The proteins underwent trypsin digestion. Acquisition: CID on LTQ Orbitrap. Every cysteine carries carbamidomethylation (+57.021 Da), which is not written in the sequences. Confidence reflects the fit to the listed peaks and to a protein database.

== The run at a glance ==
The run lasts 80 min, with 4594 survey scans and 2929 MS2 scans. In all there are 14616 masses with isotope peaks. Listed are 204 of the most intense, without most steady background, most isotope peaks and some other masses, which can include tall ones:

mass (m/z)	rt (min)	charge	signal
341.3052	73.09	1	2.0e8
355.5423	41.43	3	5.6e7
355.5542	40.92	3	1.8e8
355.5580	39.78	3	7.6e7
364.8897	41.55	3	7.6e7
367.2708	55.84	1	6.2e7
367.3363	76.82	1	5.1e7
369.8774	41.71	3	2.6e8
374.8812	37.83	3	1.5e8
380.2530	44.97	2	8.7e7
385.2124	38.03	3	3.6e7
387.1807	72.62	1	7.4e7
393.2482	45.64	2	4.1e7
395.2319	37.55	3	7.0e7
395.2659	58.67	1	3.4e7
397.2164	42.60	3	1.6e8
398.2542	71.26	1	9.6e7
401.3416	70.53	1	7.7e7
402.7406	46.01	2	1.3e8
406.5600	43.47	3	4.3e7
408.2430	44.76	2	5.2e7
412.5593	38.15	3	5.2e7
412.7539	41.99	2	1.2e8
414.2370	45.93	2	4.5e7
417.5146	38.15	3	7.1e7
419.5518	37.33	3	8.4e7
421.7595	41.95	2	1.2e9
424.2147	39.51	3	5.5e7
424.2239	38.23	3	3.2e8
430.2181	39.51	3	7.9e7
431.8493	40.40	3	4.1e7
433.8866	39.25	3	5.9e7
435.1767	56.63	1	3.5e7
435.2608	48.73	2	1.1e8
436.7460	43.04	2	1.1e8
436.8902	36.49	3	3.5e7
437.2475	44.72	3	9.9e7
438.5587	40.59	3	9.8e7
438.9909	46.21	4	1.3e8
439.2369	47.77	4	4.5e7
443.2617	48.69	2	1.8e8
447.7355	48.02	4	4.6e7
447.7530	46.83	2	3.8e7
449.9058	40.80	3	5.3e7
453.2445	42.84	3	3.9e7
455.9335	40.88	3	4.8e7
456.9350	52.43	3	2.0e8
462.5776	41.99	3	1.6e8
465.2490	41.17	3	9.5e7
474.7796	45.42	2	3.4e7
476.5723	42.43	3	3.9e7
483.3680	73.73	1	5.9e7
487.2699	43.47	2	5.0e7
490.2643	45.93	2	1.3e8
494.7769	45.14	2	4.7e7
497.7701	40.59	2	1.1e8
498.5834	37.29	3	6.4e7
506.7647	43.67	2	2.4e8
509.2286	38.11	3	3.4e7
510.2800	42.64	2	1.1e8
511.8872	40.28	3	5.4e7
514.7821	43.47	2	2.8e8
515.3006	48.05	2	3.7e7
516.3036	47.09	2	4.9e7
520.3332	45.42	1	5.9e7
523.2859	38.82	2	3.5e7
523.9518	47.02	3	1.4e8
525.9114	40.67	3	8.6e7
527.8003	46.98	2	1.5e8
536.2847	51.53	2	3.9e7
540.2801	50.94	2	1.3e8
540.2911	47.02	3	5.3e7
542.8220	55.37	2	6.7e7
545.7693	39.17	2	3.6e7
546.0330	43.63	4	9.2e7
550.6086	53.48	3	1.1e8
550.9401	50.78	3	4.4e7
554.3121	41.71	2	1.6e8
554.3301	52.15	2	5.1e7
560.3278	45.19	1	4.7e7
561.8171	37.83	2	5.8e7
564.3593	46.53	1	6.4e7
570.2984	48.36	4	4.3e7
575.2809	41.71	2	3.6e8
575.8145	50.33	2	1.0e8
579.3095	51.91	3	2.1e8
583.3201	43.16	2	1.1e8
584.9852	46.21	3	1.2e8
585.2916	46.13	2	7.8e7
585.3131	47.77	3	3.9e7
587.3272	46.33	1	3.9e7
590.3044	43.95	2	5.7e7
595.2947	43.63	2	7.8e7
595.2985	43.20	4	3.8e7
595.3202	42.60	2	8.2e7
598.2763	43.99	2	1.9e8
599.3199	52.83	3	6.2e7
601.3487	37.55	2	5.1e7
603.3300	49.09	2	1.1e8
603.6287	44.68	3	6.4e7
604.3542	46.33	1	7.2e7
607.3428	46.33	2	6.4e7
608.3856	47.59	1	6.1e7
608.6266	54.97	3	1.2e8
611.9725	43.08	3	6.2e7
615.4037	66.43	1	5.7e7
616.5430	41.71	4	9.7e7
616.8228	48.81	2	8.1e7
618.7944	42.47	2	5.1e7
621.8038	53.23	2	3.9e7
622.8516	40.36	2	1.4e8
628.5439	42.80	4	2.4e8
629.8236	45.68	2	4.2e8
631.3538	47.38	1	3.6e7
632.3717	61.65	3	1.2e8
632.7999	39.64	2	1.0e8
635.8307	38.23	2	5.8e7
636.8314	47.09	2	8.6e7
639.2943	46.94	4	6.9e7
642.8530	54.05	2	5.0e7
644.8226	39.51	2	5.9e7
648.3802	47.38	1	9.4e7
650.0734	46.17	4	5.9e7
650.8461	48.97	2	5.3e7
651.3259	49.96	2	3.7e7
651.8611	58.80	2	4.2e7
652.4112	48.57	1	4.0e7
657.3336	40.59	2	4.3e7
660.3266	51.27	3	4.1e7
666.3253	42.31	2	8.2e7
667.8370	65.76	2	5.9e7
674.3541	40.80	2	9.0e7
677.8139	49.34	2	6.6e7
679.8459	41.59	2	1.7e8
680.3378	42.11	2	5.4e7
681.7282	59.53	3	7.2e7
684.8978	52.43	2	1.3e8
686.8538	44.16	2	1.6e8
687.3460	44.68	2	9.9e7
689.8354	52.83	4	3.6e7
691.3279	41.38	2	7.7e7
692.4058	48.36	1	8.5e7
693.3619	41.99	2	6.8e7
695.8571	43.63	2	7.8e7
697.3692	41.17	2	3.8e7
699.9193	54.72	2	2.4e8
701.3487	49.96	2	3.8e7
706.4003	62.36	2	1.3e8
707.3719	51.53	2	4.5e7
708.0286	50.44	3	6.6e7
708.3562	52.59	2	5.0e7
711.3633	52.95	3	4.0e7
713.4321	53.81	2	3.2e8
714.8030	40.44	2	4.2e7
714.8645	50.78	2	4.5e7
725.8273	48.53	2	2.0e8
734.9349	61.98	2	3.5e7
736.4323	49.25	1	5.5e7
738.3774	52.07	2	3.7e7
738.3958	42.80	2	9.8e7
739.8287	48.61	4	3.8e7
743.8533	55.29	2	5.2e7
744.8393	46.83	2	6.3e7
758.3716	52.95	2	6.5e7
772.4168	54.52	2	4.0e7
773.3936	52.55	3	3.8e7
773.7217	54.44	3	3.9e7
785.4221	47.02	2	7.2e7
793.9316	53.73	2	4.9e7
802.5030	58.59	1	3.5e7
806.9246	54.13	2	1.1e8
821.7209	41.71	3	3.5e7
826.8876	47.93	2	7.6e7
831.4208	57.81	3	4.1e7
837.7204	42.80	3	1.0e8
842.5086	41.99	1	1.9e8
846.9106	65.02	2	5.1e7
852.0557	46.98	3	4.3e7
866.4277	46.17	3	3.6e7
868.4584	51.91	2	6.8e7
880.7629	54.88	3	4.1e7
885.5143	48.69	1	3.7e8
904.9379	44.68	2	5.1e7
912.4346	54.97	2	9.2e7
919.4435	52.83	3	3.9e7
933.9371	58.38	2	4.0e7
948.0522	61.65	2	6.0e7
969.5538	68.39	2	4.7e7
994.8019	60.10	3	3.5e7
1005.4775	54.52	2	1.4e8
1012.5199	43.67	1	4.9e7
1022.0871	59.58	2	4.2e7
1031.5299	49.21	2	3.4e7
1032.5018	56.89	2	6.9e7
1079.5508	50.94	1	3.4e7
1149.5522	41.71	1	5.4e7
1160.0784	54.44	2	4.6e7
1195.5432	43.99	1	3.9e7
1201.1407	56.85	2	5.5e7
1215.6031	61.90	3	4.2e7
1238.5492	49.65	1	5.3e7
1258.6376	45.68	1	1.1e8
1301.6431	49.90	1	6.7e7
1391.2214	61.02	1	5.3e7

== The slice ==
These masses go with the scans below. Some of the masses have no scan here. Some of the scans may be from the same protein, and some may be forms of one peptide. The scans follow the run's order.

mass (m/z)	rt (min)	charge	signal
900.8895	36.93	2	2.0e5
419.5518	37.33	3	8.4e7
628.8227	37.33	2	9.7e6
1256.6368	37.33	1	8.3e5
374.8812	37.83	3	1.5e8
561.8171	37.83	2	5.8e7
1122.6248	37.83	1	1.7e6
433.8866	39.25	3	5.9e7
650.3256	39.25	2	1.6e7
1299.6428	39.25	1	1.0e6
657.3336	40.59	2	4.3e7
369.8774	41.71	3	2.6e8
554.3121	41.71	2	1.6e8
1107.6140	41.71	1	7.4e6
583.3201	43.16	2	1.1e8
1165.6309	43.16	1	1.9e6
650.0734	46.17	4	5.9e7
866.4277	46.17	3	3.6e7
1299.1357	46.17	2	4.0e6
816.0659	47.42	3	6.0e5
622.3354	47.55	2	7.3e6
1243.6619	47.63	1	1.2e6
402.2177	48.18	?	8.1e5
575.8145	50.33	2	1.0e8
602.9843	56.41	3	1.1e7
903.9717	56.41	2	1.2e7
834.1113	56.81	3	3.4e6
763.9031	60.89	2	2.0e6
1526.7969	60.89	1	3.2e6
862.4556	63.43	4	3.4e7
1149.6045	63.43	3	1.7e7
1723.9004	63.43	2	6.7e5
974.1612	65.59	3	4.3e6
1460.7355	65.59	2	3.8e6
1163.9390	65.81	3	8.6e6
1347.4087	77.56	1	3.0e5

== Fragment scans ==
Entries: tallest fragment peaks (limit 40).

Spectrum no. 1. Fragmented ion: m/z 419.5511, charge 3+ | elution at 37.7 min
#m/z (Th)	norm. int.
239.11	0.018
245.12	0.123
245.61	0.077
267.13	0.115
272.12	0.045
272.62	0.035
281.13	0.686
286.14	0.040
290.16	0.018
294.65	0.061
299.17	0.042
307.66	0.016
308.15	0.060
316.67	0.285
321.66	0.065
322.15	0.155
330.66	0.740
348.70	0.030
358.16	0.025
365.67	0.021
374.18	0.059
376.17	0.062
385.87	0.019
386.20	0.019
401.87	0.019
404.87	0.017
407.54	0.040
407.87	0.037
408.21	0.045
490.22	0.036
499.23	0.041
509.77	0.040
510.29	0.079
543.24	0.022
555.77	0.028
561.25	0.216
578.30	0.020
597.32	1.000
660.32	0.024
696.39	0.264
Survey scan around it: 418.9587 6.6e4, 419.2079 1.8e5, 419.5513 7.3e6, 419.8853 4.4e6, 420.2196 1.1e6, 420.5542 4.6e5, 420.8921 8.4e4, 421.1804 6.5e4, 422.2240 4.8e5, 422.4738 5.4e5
Peptide: THHNAVSSYIK
Conf.: secure
Peak assignments: 510.29 y4, 597.32 y5, 299.17 y5++, 696.39 y6, 348.70 y6++, 509.77 y9++, 578.30 y10++, 385.87 y10+++, 239.11 b2, 376.17 b3, 245.61 b4++, 561.25 b5, 281.13 b5++, 660.32 b6, 330.66 b6++, 374.18 b7++, 499.23 b9++, 555.77 b10++, 290.16 y5-H2O++, 358.16 b3-H2O, 543.24 b5-H2O, 272.12 b5-H2O++, 272.62 b5-NH3++, 321.66 b6-H2O++, 322.15 b6-NH3++, 365.67 b7-NH3++, 386.20 y10+++ 13C

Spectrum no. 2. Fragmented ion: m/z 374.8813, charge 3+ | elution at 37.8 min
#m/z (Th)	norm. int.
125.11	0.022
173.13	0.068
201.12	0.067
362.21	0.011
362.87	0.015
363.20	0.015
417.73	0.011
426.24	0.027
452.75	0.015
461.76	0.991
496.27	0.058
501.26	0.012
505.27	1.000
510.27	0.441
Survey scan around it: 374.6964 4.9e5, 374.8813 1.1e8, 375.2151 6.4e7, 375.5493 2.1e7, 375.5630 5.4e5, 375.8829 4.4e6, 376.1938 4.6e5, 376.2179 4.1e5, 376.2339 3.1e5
Peptide: LSAQYGSLRK
Conf.: probable
Peak assignments: 362.21 y6++, 426.24 y7++, 461.76 y8++, 505.27 y9++, 201.12 b2, 417.73 y7-NH3++, 452.75 y8-H2O++, 496.27 y9-H2O++, 173.13 a2

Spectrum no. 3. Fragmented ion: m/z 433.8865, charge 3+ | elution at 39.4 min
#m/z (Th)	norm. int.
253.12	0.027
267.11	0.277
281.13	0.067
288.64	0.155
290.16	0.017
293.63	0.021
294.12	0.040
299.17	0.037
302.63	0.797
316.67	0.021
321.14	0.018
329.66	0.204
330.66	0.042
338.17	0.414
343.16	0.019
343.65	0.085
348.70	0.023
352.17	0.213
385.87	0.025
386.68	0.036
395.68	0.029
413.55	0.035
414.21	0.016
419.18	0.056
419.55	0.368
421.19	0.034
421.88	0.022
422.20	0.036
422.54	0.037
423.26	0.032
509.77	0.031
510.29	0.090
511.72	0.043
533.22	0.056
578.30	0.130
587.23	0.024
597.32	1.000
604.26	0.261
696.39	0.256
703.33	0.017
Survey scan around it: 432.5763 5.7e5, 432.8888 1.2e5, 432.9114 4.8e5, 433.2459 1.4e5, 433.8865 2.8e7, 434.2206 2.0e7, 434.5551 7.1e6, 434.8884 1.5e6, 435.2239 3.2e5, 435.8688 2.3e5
Compared with scan 1, the neutral mass is about 43.01 Da heavier. The peaks in common include scan 1's y4, y5, y5++, y6, y6++, y9++, y10++ and y10+++. Moved by the same mass, divided by the ion's charge: that scan's b3 to 419.18, b4++ to 267.11, b5 to 604.26, b5++ to 302.63, b6 to 703.33.
Peptide: [Carbamyl]-THHNAVSSYIK
Conf.: probable
Peak assignments: 423.26 y3, 510.29 y4, 597.32 y5, 299.17 y5++, 696.39 y6, 348.70 y6++, 509.77 y9++, 578.30 y10++, 385.87 y10+++, 419.18 b3, 533.22 b4, 267.11 b4++, 604.26 b5, 302.63 b5++, 703.33 b6, 352.17 b6++, 395.68 b7++, 290.16 y5-H2O++, 587.23 b5-NH3, 293.63 b5-H2O++, 294.12 b5-NH3++, 343.16 b6-H2O++, 343.65 b6-NH3++, 386.68 b7-H2O++, 511.72 b9-H2O++

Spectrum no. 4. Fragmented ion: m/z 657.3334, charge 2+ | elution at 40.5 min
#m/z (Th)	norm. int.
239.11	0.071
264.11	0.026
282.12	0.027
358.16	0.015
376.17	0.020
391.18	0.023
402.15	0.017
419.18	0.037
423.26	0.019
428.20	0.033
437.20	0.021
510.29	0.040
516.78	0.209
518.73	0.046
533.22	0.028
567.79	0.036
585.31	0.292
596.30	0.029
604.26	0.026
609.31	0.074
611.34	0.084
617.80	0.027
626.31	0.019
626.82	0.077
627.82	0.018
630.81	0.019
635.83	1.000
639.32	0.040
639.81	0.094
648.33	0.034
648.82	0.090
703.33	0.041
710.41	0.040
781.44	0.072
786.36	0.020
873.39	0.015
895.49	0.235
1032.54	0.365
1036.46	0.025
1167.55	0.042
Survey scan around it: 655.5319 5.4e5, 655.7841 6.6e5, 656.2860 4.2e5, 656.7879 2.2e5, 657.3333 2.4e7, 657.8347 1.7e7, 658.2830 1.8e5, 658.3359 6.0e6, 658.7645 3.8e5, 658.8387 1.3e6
Peptide: [Carbamyl]-THHNAVTSYLK
Conf.: favoured
Peak assignments: 423.26 y3, 510.29 y4, 611.34 y5, 710.41 y6, 781.44 y7, 895.49 y8, 1032.54 y9, 516.78 y9++, 585.31 y10++, 282.12 b2, 419.18 b3, 533.22 b4, 604.26 b5, 703.33 b6, 1167.55 b10, 264.11 b2-H2O, 786.36 b7-H2O, 873.39 b8-H2O, 437.20 b8-H2O++, 1036.46 b9-H2O, 518.73 b9-H2O++, 391.18 a3, 648.33 precursor-H2O++, 648.82 precursor-NH3++

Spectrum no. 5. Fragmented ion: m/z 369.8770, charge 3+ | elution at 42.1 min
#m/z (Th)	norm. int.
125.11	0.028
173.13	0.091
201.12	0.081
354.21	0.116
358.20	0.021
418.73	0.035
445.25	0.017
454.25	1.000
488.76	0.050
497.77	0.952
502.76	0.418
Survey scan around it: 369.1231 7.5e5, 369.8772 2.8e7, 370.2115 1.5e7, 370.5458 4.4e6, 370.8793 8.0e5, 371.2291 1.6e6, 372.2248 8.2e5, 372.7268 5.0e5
Peptide: LSAEFGSLRK
Conf.: probable
Peak assignments: 354.21 y6++, 418.73 y7++, 454.25 y8++, 497.77 y9++, 201.12 b2, 445.25 y8-H2O++, 488.76 y9-H2O++, 173.13 a2

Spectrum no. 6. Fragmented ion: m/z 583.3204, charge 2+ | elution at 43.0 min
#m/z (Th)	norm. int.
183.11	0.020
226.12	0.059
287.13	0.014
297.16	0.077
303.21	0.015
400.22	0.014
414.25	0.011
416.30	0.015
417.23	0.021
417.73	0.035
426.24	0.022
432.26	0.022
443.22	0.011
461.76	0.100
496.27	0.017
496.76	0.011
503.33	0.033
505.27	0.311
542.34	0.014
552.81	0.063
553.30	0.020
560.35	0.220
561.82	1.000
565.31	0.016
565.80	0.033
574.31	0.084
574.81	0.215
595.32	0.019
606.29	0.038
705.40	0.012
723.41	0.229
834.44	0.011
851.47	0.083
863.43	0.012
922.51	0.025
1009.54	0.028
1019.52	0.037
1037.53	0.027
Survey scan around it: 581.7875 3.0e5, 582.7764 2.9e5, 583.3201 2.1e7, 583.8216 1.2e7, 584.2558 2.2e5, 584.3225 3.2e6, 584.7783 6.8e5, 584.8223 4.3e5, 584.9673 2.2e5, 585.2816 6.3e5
Compared with scan 2, this peptide measures about 43.00 Da heavier. The peaks in common include scan 2's y7++, y8++ and y9++.
Peptide: [Carbamyl]-LSAQYGSLRK
Conf.: probable
Peak assignments: 303.21 y2, 416.30 y3, 503.33 y4, 560.35 y5, 723.41 y6, 851.47 y7, 426.24 y7++, 922.51 y8, 461.76 y8++, 1009.54 y9, 505.27 y9++, 443.22 b4, 606.29 b5, 1019.52 b9, 542.34 y5-H2O, 705.40 y6-H2O, 834.44 y7-NH3, 417.23 y7-H2O++, 417.73 y7-NH3++, 496.27 y9-H2O++, 496.76 y9-NH3++, 226.12 b2-H2O, 297.16 b3-H2O, 574.31 precursor-H2O++, 574.81 precursor-NH3++, 287.13 SAQ internal, 414.25 GSLR internal

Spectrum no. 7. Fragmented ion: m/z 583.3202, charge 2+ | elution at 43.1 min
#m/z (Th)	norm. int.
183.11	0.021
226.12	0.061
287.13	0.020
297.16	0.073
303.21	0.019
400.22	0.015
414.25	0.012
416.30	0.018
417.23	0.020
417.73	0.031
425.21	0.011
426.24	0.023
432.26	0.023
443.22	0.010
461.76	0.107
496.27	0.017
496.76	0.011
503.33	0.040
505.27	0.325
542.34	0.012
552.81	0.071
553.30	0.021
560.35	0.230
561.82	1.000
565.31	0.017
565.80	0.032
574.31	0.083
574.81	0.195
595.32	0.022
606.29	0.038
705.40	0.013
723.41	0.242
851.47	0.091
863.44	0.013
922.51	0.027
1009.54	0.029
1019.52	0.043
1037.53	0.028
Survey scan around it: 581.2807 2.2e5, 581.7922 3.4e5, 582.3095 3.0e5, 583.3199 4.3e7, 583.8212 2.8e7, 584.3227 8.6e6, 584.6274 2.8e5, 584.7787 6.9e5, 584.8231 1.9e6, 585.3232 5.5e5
The same precursor as scan 6 and at about the same time. The peaks in common include scan 6's y5, y6, y7, y7++, y8, y8++, y9 and y9++.
Peptide: [Carbamyl]-LSAQYGSLRK
Conf.: probable
Peak assignments: 303.21 y2, 416.30 y3, 503.33 y4, 560.35 y5, 723.41 y6, 851.47 y7, 426.24 y7++, 922.51 y8, 461.76 y8++, 1009.54 y9, 505.27 y9++, 443.22 b4, 606.29 b5, 1019.52 b9, 542.34 y5-H2O, 705.40 y6-H2O, 417.23 y7-H2O++, 417.73 y7-NH3++, 496.27 y9-H2O++, 496.76 y9-NH3++, 226.12 b2-H2O, 297.16 b3-H2O, 425.21 b4-H2O, 574.31 precursor-H2O++, 574.81 precursor-NH3++, 287.13 SAQ internal, 414.25 GSLR internal

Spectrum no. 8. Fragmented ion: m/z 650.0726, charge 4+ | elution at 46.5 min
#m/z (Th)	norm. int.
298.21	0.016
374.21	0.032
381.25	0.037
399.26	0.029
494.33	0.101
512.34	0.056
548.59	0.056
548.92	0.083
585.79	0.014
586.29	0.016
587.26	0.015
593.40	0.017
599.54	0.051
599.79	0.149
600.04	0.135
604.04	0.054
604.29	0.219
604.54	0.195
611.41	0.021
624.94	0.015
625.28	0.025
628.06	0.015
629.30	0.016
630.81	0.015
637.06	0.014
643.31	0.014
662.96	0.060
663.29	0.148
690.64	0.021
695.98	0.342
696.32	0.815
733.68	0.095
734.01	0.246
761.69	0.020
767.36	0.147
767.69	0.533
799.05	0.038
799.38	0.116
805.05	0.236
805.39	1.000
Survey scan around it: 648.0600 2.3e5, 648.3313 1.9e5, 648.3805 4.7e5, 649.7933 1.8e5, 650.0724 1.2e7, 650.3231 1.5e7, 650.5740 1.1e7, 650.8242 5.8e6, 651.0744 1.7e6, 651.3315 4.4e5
Peptide: AILTLVNNDDRDSYNLHPGDAQR
Conf.: secure
Peak assignments: 374.21 y3, 643.31 y6, 585.79 y10++, 629.30 y11++, 548.59 y14+++, 624.94 y16+++, 662.96 y17+++, 695.98 y18+++, 733.68 y19+++, 767.36 y20+++, 805.05 y21+++, 604.04 y21++++, 298.21 b3, 399.26 b4, 512.34 b5, 611.41 b6, 381.25 b4-H2O, 494.33 b5-H2O, 593.40 b6-H2O, 548.92 y14+++ 13C, 586.29 y10++ 13C, 625.28 y16+++ 13C, 696.32 y18+++ 13C, 734.01 y19+++ 13C

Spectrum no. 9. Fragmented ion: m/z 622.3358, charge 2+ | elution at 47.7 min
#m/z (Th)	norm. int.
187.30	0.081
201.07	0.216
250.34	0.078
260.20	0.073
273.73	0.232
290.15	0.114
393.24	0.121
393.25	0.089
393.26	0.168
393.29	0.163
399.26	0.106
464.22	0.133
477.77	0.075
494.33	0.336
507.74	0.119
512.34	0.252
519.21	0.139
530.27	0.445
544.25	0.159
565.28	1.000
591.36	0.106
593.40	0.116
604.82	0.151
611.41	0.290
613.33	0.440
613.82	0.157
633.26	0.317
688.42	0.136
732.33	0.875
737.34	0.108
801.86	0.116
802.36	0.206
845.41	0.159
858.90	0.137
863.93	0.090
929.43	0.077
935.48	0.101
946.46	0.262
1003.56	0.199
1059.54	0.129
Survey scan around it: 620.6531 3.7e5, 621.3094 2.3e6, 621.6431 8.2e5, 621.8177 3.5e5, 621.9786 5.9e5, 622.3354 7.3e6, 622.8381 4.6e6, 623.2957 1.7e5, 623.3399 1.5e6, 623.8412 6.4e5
Relative to scan 8, this peptide measures about 1353.60 Da lighter. Recurring here: scan 8's b4, b5 and b6.
Peptide: AILTLVNNDDR
Conf.: secure
Peak assignments: 290.15 y2, 519.21 y4, 633.26 y5, 732.33 y6, 845.41 y7, 946.46 y8, 1059.54 y9, 530.27 y9++, 399.26 b4, 512.34 b5, 611.41 b6, 929.43 y8-NH3, 494.33 b5-H2O, 593.40 b6-H2O, 613.33 precursor-H2O++, 613.82 precursor-NH3++

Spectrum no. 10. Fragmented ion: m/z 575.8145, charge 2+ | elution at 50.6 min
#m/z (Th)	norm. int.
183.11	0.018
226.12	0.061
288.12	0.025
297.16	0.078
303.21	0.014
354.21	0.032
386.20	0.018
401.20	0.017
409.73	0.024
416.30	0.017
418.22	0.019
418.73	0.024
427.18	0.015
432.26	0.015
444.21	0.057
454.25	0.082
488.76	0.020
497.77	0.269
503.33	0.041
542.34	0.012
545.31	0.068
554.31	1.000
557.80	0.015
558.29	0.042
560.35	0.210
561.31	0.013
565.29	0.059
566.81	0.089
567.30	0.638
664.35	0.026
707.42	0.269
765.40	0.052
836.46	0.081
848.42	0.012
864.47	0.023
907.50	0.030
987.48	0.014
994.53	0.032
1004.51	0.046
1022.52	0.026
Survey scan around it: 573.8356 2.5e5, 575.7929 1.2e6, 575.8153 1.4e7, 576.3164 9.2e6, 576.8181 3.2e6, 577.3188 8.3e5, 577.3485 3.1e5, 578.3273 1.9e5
Compared with scan 5, the neutral mass is about 43.01 Da heavier. Shared peaks include that scan's y6++, y7++, y8++ and y9++.
Peptide: [Carbamyl]-LSAEFGSLRK
Conf.: probable
Peak assignments: 303.21 y2, 416.30 y3, 503.33 y4, 560.35 y5, 707.42 y6, 354.21 y6++, 836.46 y7, 418.73 y7++, 907.50 y8, 454.25 y8++, 994.53 y9, 497.77 y9++, 444.21 b4, 1004.51 b9, 542.34 y5-H2O, 409.73 y7-H2O++, 488.76 y9-H2O++, 226.12 b2-H2O, 297.16 b3-H2O, 987.48 b9-NH3, 566.81 precursor-H2O++, 567.30 precursor-NH3++, 288.12 SAE internal

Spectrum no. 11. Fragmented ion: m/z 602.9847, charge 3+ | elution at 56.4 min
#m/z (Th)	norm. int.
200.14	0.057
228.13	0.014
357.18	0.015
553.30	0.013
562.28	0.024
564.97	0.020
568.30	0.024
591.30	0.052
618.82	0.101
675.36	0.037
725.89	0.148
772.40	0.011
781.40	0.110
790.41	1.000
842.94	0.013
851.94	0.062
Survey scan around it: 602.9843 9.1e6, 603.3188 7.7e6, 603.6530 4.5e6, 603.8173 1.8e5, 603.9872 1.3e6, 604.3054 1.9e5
Peptide: GGLETQVIDYKTQQAR
Conf.: probable
Peak assignments: 675.36 y11++, 725.89 y12++, 790.41 y13++, 564.97 y14+++, 228.13 b3, 357.18 b4, 781.40 b14++, 772.40 b14-H2O++, 200.14 a3

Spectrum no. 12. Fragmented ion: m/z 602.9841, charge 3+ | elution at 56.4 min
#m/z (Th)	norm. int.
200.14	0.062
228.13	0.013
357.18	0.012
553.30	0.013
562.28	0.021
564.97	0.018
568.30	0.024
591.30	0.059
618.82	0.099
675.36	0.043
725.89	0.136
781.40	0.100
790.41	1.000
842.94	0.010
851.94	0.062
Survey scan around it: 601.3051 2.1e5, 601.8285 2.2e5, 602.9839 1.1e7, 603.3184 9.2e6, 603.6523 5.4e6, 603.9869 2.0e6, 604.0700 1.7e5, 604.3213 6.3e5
Same precursor as scan 11 and at about the same time. Shared peaks include scan 11's b3, b4, b14++, y11++, y12++, y13++ and y14+++.
Peptide: GGLETQVIDYKTQQAR
Conf.: probable
Peak assignments: 675.36 y11++, 725.89 y12++, 790.41 y13++, 564.97 y14+++, 228.13 b3, 357.18 b4, 781.40 b14++, 200.14 a3

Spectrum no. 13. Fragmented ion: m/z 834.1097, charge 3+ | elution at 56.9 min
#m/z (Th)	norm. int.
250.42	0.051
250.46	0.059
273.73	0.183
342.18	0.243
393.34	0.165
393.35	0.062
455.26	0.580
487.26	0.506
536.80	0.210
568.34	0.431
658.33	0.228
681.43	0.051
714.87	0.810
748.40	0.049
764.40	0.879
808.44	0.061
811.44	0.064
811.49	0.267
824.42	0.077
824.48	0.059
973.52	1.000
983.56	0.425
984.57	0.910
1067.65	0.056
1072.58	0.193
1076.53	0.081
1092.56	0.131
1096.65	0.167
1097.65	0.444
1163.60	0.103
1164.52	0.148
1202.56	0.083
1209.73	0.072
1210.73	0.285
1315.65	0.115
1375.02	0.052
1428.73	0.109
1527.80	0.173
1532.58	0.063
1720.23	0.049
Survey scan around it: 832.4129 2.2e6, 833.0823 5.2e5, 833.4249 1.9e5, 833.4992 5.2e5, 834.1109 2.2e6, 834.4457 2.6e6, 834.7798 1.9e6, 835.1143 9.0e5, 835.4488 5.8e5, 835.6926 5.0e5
Peptide: VFDGELQEGQVLIVPQNFAVAAR
Conf.: uncertain
Peak assignments: 748.40 y7, 973.52 y9, 487.26 y9++, 1072.58 y10, 536.80 y10++, 1202.56 b11, 1315.65 b12, 1428.73 b13, 1527.80 b14

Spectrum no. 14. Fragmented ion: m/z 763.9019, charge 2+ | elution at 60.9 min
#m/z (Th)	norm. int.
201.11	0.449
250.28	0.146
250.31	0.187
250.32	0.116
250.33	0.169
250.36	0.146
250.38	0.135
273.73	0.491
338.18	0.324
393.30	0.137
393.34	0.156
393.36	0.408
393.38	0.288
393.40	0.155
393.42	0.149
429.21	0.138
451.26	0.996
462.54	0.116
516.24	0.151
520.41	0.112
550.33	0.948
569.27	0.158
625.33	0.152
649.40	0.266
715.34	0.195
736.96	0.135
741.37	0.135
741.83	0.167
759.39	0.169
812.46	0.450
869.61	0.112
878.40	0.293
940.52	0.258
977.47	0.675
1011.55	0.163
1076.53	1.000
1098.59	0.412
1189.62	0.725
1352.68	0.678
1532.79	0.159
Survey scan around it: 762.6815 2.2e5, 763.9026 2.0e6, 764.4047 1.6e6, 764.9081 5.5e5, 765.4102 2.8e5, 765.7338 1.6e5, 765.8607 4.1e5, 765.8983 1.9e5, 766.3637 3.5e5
Peptide: [Gln->pyro-Glu]-QFGLSAQYVVLYR
Conf.: secure
Peak assignments: 338.18 y2, 451.26 y3, 550.33 y4, 649.40 y5, 812.46 y6, 940.52 y7, 1011.55 y8, 1098.59 y9, 429.21 b4, 516.24 b5, 715.34 b7, 878.40 b8, 977.47 b9, 1076.53 b10, 1189.62 b11, 1352.68 b12, 569.27 b6-H2O

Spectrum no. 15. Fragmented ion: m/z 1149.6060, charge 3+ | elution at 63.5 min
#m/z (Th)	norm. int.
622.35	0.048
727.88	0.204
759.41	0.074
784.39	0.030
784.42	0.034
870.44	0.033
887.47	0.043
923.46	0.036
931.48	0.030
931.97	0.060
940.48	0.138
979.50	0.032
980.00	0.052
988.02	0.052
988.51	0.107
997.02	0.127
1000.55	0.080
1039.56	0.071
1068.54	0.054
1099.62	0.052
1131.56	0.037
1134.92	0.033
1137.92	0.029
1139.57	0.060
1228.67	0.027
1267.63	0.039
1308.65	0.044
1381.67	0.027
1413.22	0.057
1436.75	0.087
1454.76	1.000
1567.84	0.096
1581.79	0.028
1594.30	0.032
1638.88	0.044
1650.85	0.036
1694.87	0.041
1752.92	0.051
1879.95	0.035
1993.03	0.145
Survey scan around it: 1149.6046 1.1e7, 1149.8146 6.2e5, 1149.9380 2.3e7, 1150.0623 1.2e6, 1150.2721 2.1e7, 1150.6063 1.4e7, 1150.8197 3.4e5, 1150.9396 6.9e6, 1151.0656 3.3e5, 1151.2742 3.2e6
Peptide: TNDRPSIGNLAGANSLLNALPEEVIQHTFNLK
Conf.: secure
Peak assignments: 622.35 y5, 759.41 y6, 887.47 y7, 1000.55 y8, 1099.62 y9, 1228.67 y10, 1454.76 y12, 727.88 y12++, 1567.84 y13, 784.42 y13++, 1638.88 y14, 1752.92 y15, 1039.56 y29+++, 784.39 b7, 1068.54 b10, 1139.57 b11, 1267.63 b13, 1381.67 b14, 1581.79 b16, 1694.87 b17, 1879.95 b19, 940.48 b19++, 1993.03 b20, 997.02 b20++, 1413.22 b27++, 1594.30 b30++, 1650.85 b31++, 870.44 y7-NH3, 1436.75 y12-H2O, 931.48 b19-H2O++, 931.97 b19-NH3++, 988.02 b20-H2O++, 988.51 b20-NH3++

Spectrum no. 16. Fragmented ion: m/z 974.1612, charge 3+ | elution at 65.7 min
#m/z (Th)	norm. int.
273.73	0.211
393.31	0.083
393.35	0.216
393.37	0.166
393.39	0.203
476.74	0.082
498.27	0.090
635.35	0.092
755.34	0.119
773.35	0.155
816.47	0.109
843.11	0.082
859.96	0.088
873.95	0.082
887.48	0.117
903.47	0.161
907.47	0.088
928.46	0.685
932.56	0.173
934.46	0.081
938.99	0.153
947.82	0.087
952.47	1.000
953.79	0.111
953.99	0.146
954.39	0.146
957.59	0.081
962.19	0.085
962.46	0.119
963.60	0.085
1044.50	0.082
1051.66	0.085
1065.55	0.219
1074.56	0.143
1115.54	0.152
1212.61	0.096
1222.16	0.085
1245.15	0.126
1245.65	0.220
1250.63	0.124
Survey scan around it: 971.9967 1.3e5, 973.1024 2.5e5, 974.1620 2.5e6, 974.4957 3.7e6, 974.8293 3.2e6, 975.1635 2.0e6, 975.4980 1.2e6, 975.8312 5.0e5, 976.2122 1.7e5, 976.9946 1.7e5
Peptide: TNDTPMIGTLAGANSLLNALPEEVIQHT
Conf.: probable
Peak assignments: 498.27 y4, 952.47 y8, 476.74 y8++, 1065.55 y9, 1250.63 y11, 903.47 y17++, 938.99 y18++, 1074.56 y21++, 1245.15 y24++, 773.35 b7, 1044.50 b10, 1115.54 b11, 934.46 y8-H2O, 755.34 b7-H2O, 1245.65 y24++ 13C

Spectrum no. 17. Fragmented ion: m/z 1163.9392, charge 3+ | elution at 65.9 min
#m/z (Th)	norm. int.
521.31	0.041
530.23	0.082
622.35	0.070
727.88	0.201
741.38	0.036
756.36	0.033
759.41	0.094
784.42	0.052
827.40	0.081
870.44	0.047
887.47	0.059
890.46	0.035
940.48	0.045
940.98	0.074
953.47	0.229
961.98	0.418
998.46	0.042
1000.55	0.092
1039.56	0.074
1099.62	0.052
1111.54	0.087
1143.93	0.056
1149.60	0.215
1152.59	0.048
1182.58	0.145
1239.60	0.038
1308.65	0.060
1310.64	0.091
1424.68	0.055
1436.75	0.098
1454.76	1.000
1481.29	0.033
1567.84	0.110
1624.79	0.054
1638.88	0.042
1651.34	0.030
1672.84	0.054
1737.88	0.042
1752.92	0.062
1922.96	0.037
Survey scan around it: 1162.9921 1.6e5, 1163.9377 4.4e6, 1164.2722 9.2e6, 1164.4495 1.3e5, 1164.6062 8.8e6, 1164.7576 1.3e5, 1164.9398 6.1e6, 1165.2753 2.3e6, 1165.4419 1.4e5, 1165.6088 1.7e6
Against scan 15, this peptide measures about 43.00 Da heavier. The peaks in common include that scan's y9, y12, y12++, y13, y13++, y14, y15 and y29+++. Moved by the same mass: that scan's b7 to 827.40, b10 to 1111.54, b11 to 1182.58, b13 to 1310.64, b14 to 1424.68.
Peptide: [Carbamyl]-TNDRPSIGNLAGANSLLNALPEEVIQHTFNLK
Conf.: favoured
Peak assignments: 521.31 y4, 622.35 y5, 759.41 y6, 887.47 y7, 1000.55 y8, 1099.62 y9, 1454.76 y12, 727.88 y12++, 1567.84 y13, 784.42 y13++, 1638.88 y14, 1752.92 y15, 1039.56 y29+++, 530.23 b4, 827.40 b7, 998.46 b9, 1111.54 b10, 1182.58 b11, 1239.60 b12, 1310.64 b13, 1424.68 b14, 756.36 b15++, 1624.79 b16, 1737.88 b17, 1922.96 b19, 961.98 b19++, 870.44 y7-NH3, 1436.75 y12-H2O, 953.47 b19-NH3++

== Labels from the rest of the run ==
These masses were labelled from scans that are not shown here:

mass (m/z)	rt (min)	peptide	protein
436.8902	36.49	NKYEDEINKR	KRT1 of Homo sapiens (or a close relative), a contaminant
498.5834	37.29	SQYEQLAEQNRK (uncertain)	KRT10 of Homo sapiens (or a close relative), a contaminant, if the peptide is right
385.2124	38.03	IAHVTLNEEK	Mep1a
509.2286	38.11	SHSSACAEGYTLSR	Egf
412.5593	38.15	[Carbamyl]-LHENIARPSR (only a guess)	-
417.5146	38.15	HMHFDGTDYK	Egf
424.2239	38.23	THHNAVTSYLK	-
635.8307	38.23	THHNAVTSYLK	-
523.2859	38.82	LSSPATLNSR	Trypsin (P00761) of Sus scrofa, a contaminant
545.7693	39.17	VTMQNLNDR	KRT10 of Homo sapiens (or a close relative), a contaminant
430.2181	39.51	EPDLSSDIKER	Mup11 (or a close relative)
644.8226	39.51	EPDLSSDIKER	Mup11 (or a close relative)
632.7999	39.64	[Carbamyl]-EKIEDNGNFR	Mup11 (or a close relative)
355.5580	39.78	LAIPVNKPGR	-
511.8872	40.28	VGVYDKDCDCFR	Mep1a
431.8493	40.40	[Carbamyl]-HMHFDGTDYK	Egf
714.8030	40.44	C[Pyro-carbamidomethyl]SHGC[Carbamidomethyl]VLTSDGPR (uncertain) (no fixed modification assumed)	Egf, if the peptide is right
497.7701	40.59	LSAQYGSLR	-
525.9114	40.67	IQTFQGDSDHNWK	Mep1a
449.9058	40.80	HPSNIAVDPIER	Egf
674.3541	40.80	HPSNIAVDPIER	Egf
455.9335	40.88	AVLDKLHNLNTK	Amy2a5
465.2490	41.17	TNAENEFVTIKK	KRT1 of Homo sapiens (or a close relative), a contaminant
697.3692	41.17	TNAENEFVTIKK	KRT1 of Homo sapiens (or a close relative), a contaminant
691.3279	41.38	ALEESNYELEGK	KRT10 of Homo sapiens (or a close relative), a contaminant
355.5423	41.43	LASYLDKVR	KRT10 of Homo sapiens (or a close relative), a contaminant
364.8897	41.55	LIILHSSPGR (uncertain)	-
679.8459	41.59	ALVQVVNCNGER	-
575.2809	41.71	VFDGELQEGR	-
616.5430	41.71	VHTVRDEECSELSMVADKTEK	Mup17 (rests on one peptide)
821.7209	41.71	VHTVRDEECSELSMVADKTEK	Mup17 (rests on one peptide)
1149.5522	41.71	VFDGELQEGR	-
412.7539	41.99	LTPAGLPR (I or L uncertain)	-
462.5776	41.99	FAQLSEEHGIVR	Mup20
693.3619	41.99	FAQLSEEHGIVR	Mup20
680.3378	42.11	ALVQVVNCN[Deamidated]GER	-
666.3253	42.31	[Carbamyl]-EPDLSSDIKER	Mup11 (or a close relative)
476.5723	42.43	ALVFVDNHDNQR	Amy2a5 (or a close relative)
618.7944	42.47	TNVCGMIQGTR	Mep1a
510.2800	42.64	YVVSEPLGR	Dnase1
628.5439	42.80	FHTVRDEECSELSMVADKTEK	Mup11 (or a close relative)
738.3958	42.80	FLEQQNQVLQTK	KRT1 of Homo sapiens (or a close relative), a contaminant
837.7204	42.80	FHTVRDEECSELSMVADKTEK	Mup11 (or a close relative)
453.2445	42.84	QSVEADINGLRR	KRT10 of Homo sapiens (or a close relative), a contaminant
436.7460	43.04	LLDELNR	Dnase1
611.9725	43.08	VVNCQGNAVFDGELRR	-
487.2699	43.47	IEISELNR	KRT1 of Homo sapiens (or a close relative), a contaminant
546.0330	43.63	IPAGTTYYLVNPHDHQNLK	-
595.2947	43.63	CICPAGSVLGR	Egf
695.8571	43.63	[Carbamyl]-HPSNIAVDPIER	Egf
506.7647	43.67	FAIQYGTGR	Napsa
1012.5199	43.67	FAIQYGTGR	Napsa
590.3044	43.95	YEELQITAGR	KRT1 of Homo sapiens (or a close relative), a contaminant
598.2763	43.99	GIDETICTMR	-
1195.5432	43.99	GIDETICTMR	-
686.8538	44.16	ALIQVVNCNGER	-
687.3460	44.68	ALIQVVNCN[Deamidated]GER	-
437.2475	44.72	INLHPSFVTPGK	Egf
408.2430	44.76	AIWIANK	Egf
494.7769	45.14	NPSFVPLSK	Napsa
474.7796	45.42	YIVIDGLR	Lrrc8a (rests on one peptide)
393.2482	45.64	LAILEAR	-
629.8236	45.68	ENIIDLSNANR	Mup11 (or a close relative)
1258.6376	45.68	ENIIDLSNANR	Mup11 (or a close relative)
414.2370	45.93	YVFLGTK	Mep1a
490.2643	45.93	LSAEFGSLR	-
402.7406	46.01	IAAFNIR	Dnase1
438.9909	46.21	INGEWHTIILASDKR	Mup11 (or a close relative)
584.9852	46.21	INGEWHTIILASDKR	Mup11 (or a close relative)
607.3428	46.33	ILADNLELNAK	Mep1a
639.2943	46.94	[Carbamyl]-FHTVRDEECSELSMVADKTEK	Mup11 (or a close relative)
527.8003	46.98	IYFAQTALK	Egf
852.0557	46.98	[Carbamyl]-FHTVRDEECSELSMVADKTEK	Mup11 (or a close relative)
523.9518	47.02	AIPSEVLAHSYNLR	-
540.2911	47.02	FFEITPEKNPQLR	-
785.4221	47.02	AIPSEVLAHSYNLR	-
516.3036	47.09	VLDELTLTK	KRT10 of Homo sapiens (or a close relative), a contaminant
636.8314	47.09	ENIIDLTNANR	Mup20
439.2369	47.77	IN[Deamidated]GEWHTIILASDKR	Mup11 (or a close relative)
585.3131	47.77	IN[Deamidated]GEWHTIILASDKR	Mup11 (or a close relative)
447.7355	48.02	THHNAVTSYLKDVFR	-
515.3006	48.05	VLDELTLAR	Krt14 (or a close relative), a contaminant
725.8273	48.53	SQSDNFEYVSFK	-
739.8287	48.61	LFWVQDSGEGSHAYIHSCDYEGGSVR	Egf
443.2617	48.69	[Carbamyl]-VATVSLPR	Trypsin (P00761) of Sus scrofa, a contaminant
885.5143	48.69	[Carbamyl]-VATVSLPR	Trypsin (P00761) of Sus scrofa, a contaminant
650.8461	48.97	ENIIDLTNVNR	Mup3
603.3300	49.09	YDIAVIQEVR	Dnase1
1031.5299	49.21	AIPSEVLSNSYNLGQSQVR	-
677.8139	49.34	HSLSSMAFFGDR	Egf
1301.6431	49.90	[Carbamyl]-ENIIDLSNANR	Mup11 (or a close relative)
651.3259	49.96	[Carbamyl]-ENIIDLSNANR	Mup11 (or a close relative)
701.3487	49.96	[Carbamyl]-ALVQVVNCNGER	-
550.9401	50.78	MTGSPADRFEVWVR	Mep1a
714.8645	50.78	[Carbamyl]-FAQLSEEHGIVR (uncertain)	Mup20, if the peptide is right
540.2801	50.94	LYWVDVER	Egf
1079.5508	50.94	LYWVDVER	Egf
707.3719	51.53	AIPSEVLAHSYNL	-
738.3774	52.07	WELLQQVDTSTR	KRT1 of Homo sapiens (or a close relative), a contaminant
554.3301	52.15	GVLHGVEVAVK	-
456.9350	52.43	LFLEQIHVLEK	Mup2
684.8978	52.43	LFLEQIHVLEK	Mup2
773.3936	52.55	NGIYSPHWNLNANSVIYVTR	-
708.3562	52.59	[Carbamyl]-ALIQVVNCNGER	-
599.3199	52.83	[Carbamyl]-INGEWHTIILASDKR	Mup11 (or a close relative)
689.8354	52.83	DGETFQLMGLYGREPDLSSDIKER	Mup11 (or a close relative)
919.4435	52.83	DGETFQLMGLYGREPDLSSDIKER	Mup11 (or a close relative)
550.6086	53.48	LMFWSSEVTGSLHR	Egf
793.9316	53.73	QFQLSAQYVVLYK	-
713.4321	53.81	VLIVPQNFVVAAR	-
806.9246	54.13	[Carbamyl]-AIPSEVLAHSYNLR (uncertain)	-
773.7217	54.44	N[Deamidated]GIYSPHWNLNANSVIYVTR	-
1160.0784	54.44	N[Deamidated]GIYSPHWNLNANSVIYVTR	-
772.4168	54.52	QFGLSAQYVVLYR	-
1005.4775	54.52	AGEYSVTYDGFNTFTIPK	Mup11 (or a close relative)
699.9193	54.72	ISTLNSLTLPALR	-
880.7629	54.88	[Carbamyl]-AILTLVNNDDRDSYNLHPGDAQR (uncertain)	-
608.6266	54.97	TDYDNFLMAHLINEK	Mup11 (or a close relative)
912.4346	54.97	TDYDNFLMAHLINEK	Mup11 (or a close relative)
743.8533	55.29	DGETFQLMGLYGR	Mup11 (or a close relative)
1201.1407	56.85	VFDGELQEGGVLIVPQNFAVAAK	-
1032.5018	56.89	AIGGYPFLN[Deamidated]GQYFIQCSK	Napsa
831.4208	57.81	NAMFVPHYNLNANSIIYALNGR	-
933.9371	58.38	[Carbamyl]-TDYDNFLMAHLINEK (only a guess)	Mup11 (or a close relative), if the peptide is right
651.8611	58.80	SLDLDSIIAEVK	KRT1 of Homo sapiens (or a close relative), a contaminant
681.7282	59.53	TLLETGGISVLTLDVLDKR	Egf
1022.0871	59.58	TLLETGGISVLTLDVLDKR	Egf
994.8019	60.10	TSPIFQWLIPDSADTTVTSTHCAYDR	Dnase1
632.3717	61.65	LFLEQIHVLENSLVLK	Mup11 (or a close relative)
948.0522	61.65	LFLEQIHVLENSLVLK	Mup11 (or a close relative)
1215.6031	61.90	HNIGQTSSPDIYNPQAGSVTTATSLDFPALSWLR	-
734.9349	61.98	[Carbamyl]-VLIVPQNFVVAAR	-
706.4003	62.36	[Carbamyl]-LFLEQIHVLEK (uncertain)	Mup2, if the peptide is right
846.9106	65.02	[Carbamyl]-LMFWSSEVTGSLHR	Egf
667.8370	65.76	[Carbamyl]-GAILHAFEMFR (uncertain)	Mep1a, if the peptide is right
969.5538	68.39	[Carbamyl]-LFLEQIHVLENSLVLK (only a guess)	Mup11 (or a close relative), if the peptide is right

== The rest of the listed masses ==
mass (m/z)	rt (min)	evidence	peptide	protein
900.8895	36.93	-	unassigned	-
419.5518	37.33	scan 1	THHNAVSSYIK	-
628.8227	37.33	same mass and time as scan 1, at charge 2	THHNAVSSYIK	-
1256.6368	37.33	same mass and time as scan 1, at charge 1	THHNAVSSYIK	-
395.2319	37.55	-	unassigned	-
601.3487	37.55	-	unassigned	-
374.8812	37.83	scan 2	LSAQYGSLRK	-
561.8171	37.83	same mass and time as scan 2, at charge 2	LSAQYGSLRK	-
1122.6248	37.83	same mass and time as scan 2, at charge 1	LSAQYGSLRK	-
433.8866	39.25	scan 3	[Carbamyl]-THHNAVSSYIK	-
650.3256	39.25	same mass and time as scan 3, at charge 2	[Carbamyl]-THHNAVSSYIK	-
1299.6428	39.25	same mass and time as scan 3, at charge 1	[Carbamyl]-THHNAVSSYIK	-
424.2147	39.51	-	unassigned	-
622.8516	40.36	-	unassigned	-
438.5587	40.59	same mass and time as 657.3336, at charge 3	[Carbamyl]-THHNAVTSYLK (uncertain)	-
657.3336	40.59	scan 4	[Carbamyl]-THHNAVTSYLK (uncertain)	-
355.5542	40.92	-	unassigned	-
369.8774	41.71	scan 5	LSAEFGSLRK	-
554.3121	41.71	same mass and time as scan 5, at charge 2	LSAEFGSLRK	-
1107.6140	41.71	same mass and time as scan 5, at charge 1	LSAEFGSLRK	-
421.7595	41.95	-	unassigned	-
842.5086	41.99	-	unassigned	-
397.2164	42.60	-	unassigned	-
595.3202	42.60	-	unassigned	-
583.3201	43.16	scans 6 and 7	[Carbamyl]-LSAQYGSLRK	-
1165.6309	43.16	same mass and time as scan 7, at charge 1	[Carbamyl]-LSAQYGSLRK	-
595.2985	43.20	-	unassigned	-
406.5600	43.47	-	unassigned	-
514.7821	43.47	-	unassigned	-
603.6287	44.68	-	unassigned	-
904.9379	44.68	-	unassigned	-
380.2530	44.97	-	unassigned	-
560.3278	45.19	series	probably an ethoxylated polymer, in a series with steps of C2H4O	-
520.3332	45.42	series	probably an ethoxylated polymer, in a series with steps of C2H4O	-
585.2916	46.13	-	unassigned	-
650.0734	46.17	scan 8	AILTLVNNDDRDSYNLHPGDAQR	-
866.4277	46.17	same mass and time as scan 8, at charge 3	AILTLVNNDDRDSYNLHPGDAQR	-
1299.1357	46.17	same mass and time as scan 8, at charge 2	AILTLVNNDDRDSYNLHPGDAQR	-
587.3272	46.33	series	probably an ethoxylated polymer, in a series with steps of C2H4O	-
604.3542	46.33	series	probably an ethoxylated polymer, in a series with steps of C2H4O	-
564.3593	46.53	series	probably an ethoxylated polymer, in a series with steps of C2H4O	-
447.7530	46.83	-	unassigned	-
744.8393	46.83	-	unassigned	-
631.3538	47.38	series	probably an ethoxylated polymer, in a series with steps of C2H4O	-
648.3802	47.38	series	probably an ethoxylated polymer, in a series with steps of C2H4O	-
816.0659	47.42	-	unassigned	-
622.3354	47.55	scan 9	AILTLVNNDDR	-
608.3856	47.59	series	probably an ethoxylated polymer, in a series with steps of C2H4O	-
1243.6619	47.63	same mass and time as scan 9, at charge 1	AILTLVNNDDR	-
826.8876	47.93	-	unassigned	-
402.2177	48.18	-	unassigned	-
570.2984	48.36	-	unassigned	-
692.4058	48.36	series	probably an ethoxylated polymer, in a series with steps of C2H4O	-
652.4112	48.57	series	probably an ethoxylated polymer, in a series with steps of C2H4O	-
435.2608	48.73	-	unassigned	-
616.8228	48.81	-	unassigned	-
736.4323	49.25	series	probably an ethoxylated polymer, in a series with steps of C2H4O	-
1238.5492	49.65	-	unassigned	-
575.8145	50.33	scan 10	[Carbamyl]-LSAEFGSLRK	-
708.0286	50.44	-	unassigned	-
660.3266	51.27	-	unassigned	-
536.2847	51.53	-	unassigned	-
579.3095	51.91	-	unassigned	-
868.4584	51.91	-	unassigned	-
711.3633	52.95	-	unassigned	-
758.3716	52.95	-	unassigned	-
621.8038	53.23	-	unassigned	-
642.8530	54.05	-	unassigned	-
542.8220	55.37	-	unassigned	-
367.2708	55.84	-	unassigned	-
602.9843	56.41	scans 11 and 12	GGLETQVIDYKTQQAR	-
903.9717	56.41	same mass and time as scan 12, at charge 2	GGLETQVIDYKTQQAR	-
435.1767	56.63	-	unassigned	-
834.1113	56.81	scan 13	VFDGELQEGQVLIVPQNFAVAAR (uncertain)	-
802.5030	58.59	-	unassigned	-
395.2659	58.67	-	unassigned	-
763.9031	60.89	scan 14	[Gln->pyro-Glu]-QFGLSAQYVVLYR	-
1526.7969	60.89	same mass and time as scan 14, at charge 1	[Gln->pyro-Glu]-QFGLSAQYVVLYR	-
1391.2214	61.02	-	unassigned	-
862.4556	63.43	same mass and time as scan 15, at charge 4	TNDRPSIGNLAGANSLLNALPEEVIQHTFNLK	-
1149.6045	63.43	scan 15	TNDRPSIGNLAGANSLLNALPEEVIQHTFNLK	-
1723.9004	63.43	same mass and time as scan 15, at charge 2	TNDRPSIGNLAGANSLLNALPEEVIQHTFNLK	-
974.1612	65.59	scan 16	TNDTPMIGTLAGANSLLNALPEEVIQHT	-
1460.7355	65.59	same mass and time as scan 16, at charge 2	TNDTPMIGTLAGANSLLNALPEEVIQHT	-
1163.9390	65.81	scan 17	[Carbamyl]-TNDRPSIGNLAGANSLLNALPEEVIQHTFNLK (uncertain)	-
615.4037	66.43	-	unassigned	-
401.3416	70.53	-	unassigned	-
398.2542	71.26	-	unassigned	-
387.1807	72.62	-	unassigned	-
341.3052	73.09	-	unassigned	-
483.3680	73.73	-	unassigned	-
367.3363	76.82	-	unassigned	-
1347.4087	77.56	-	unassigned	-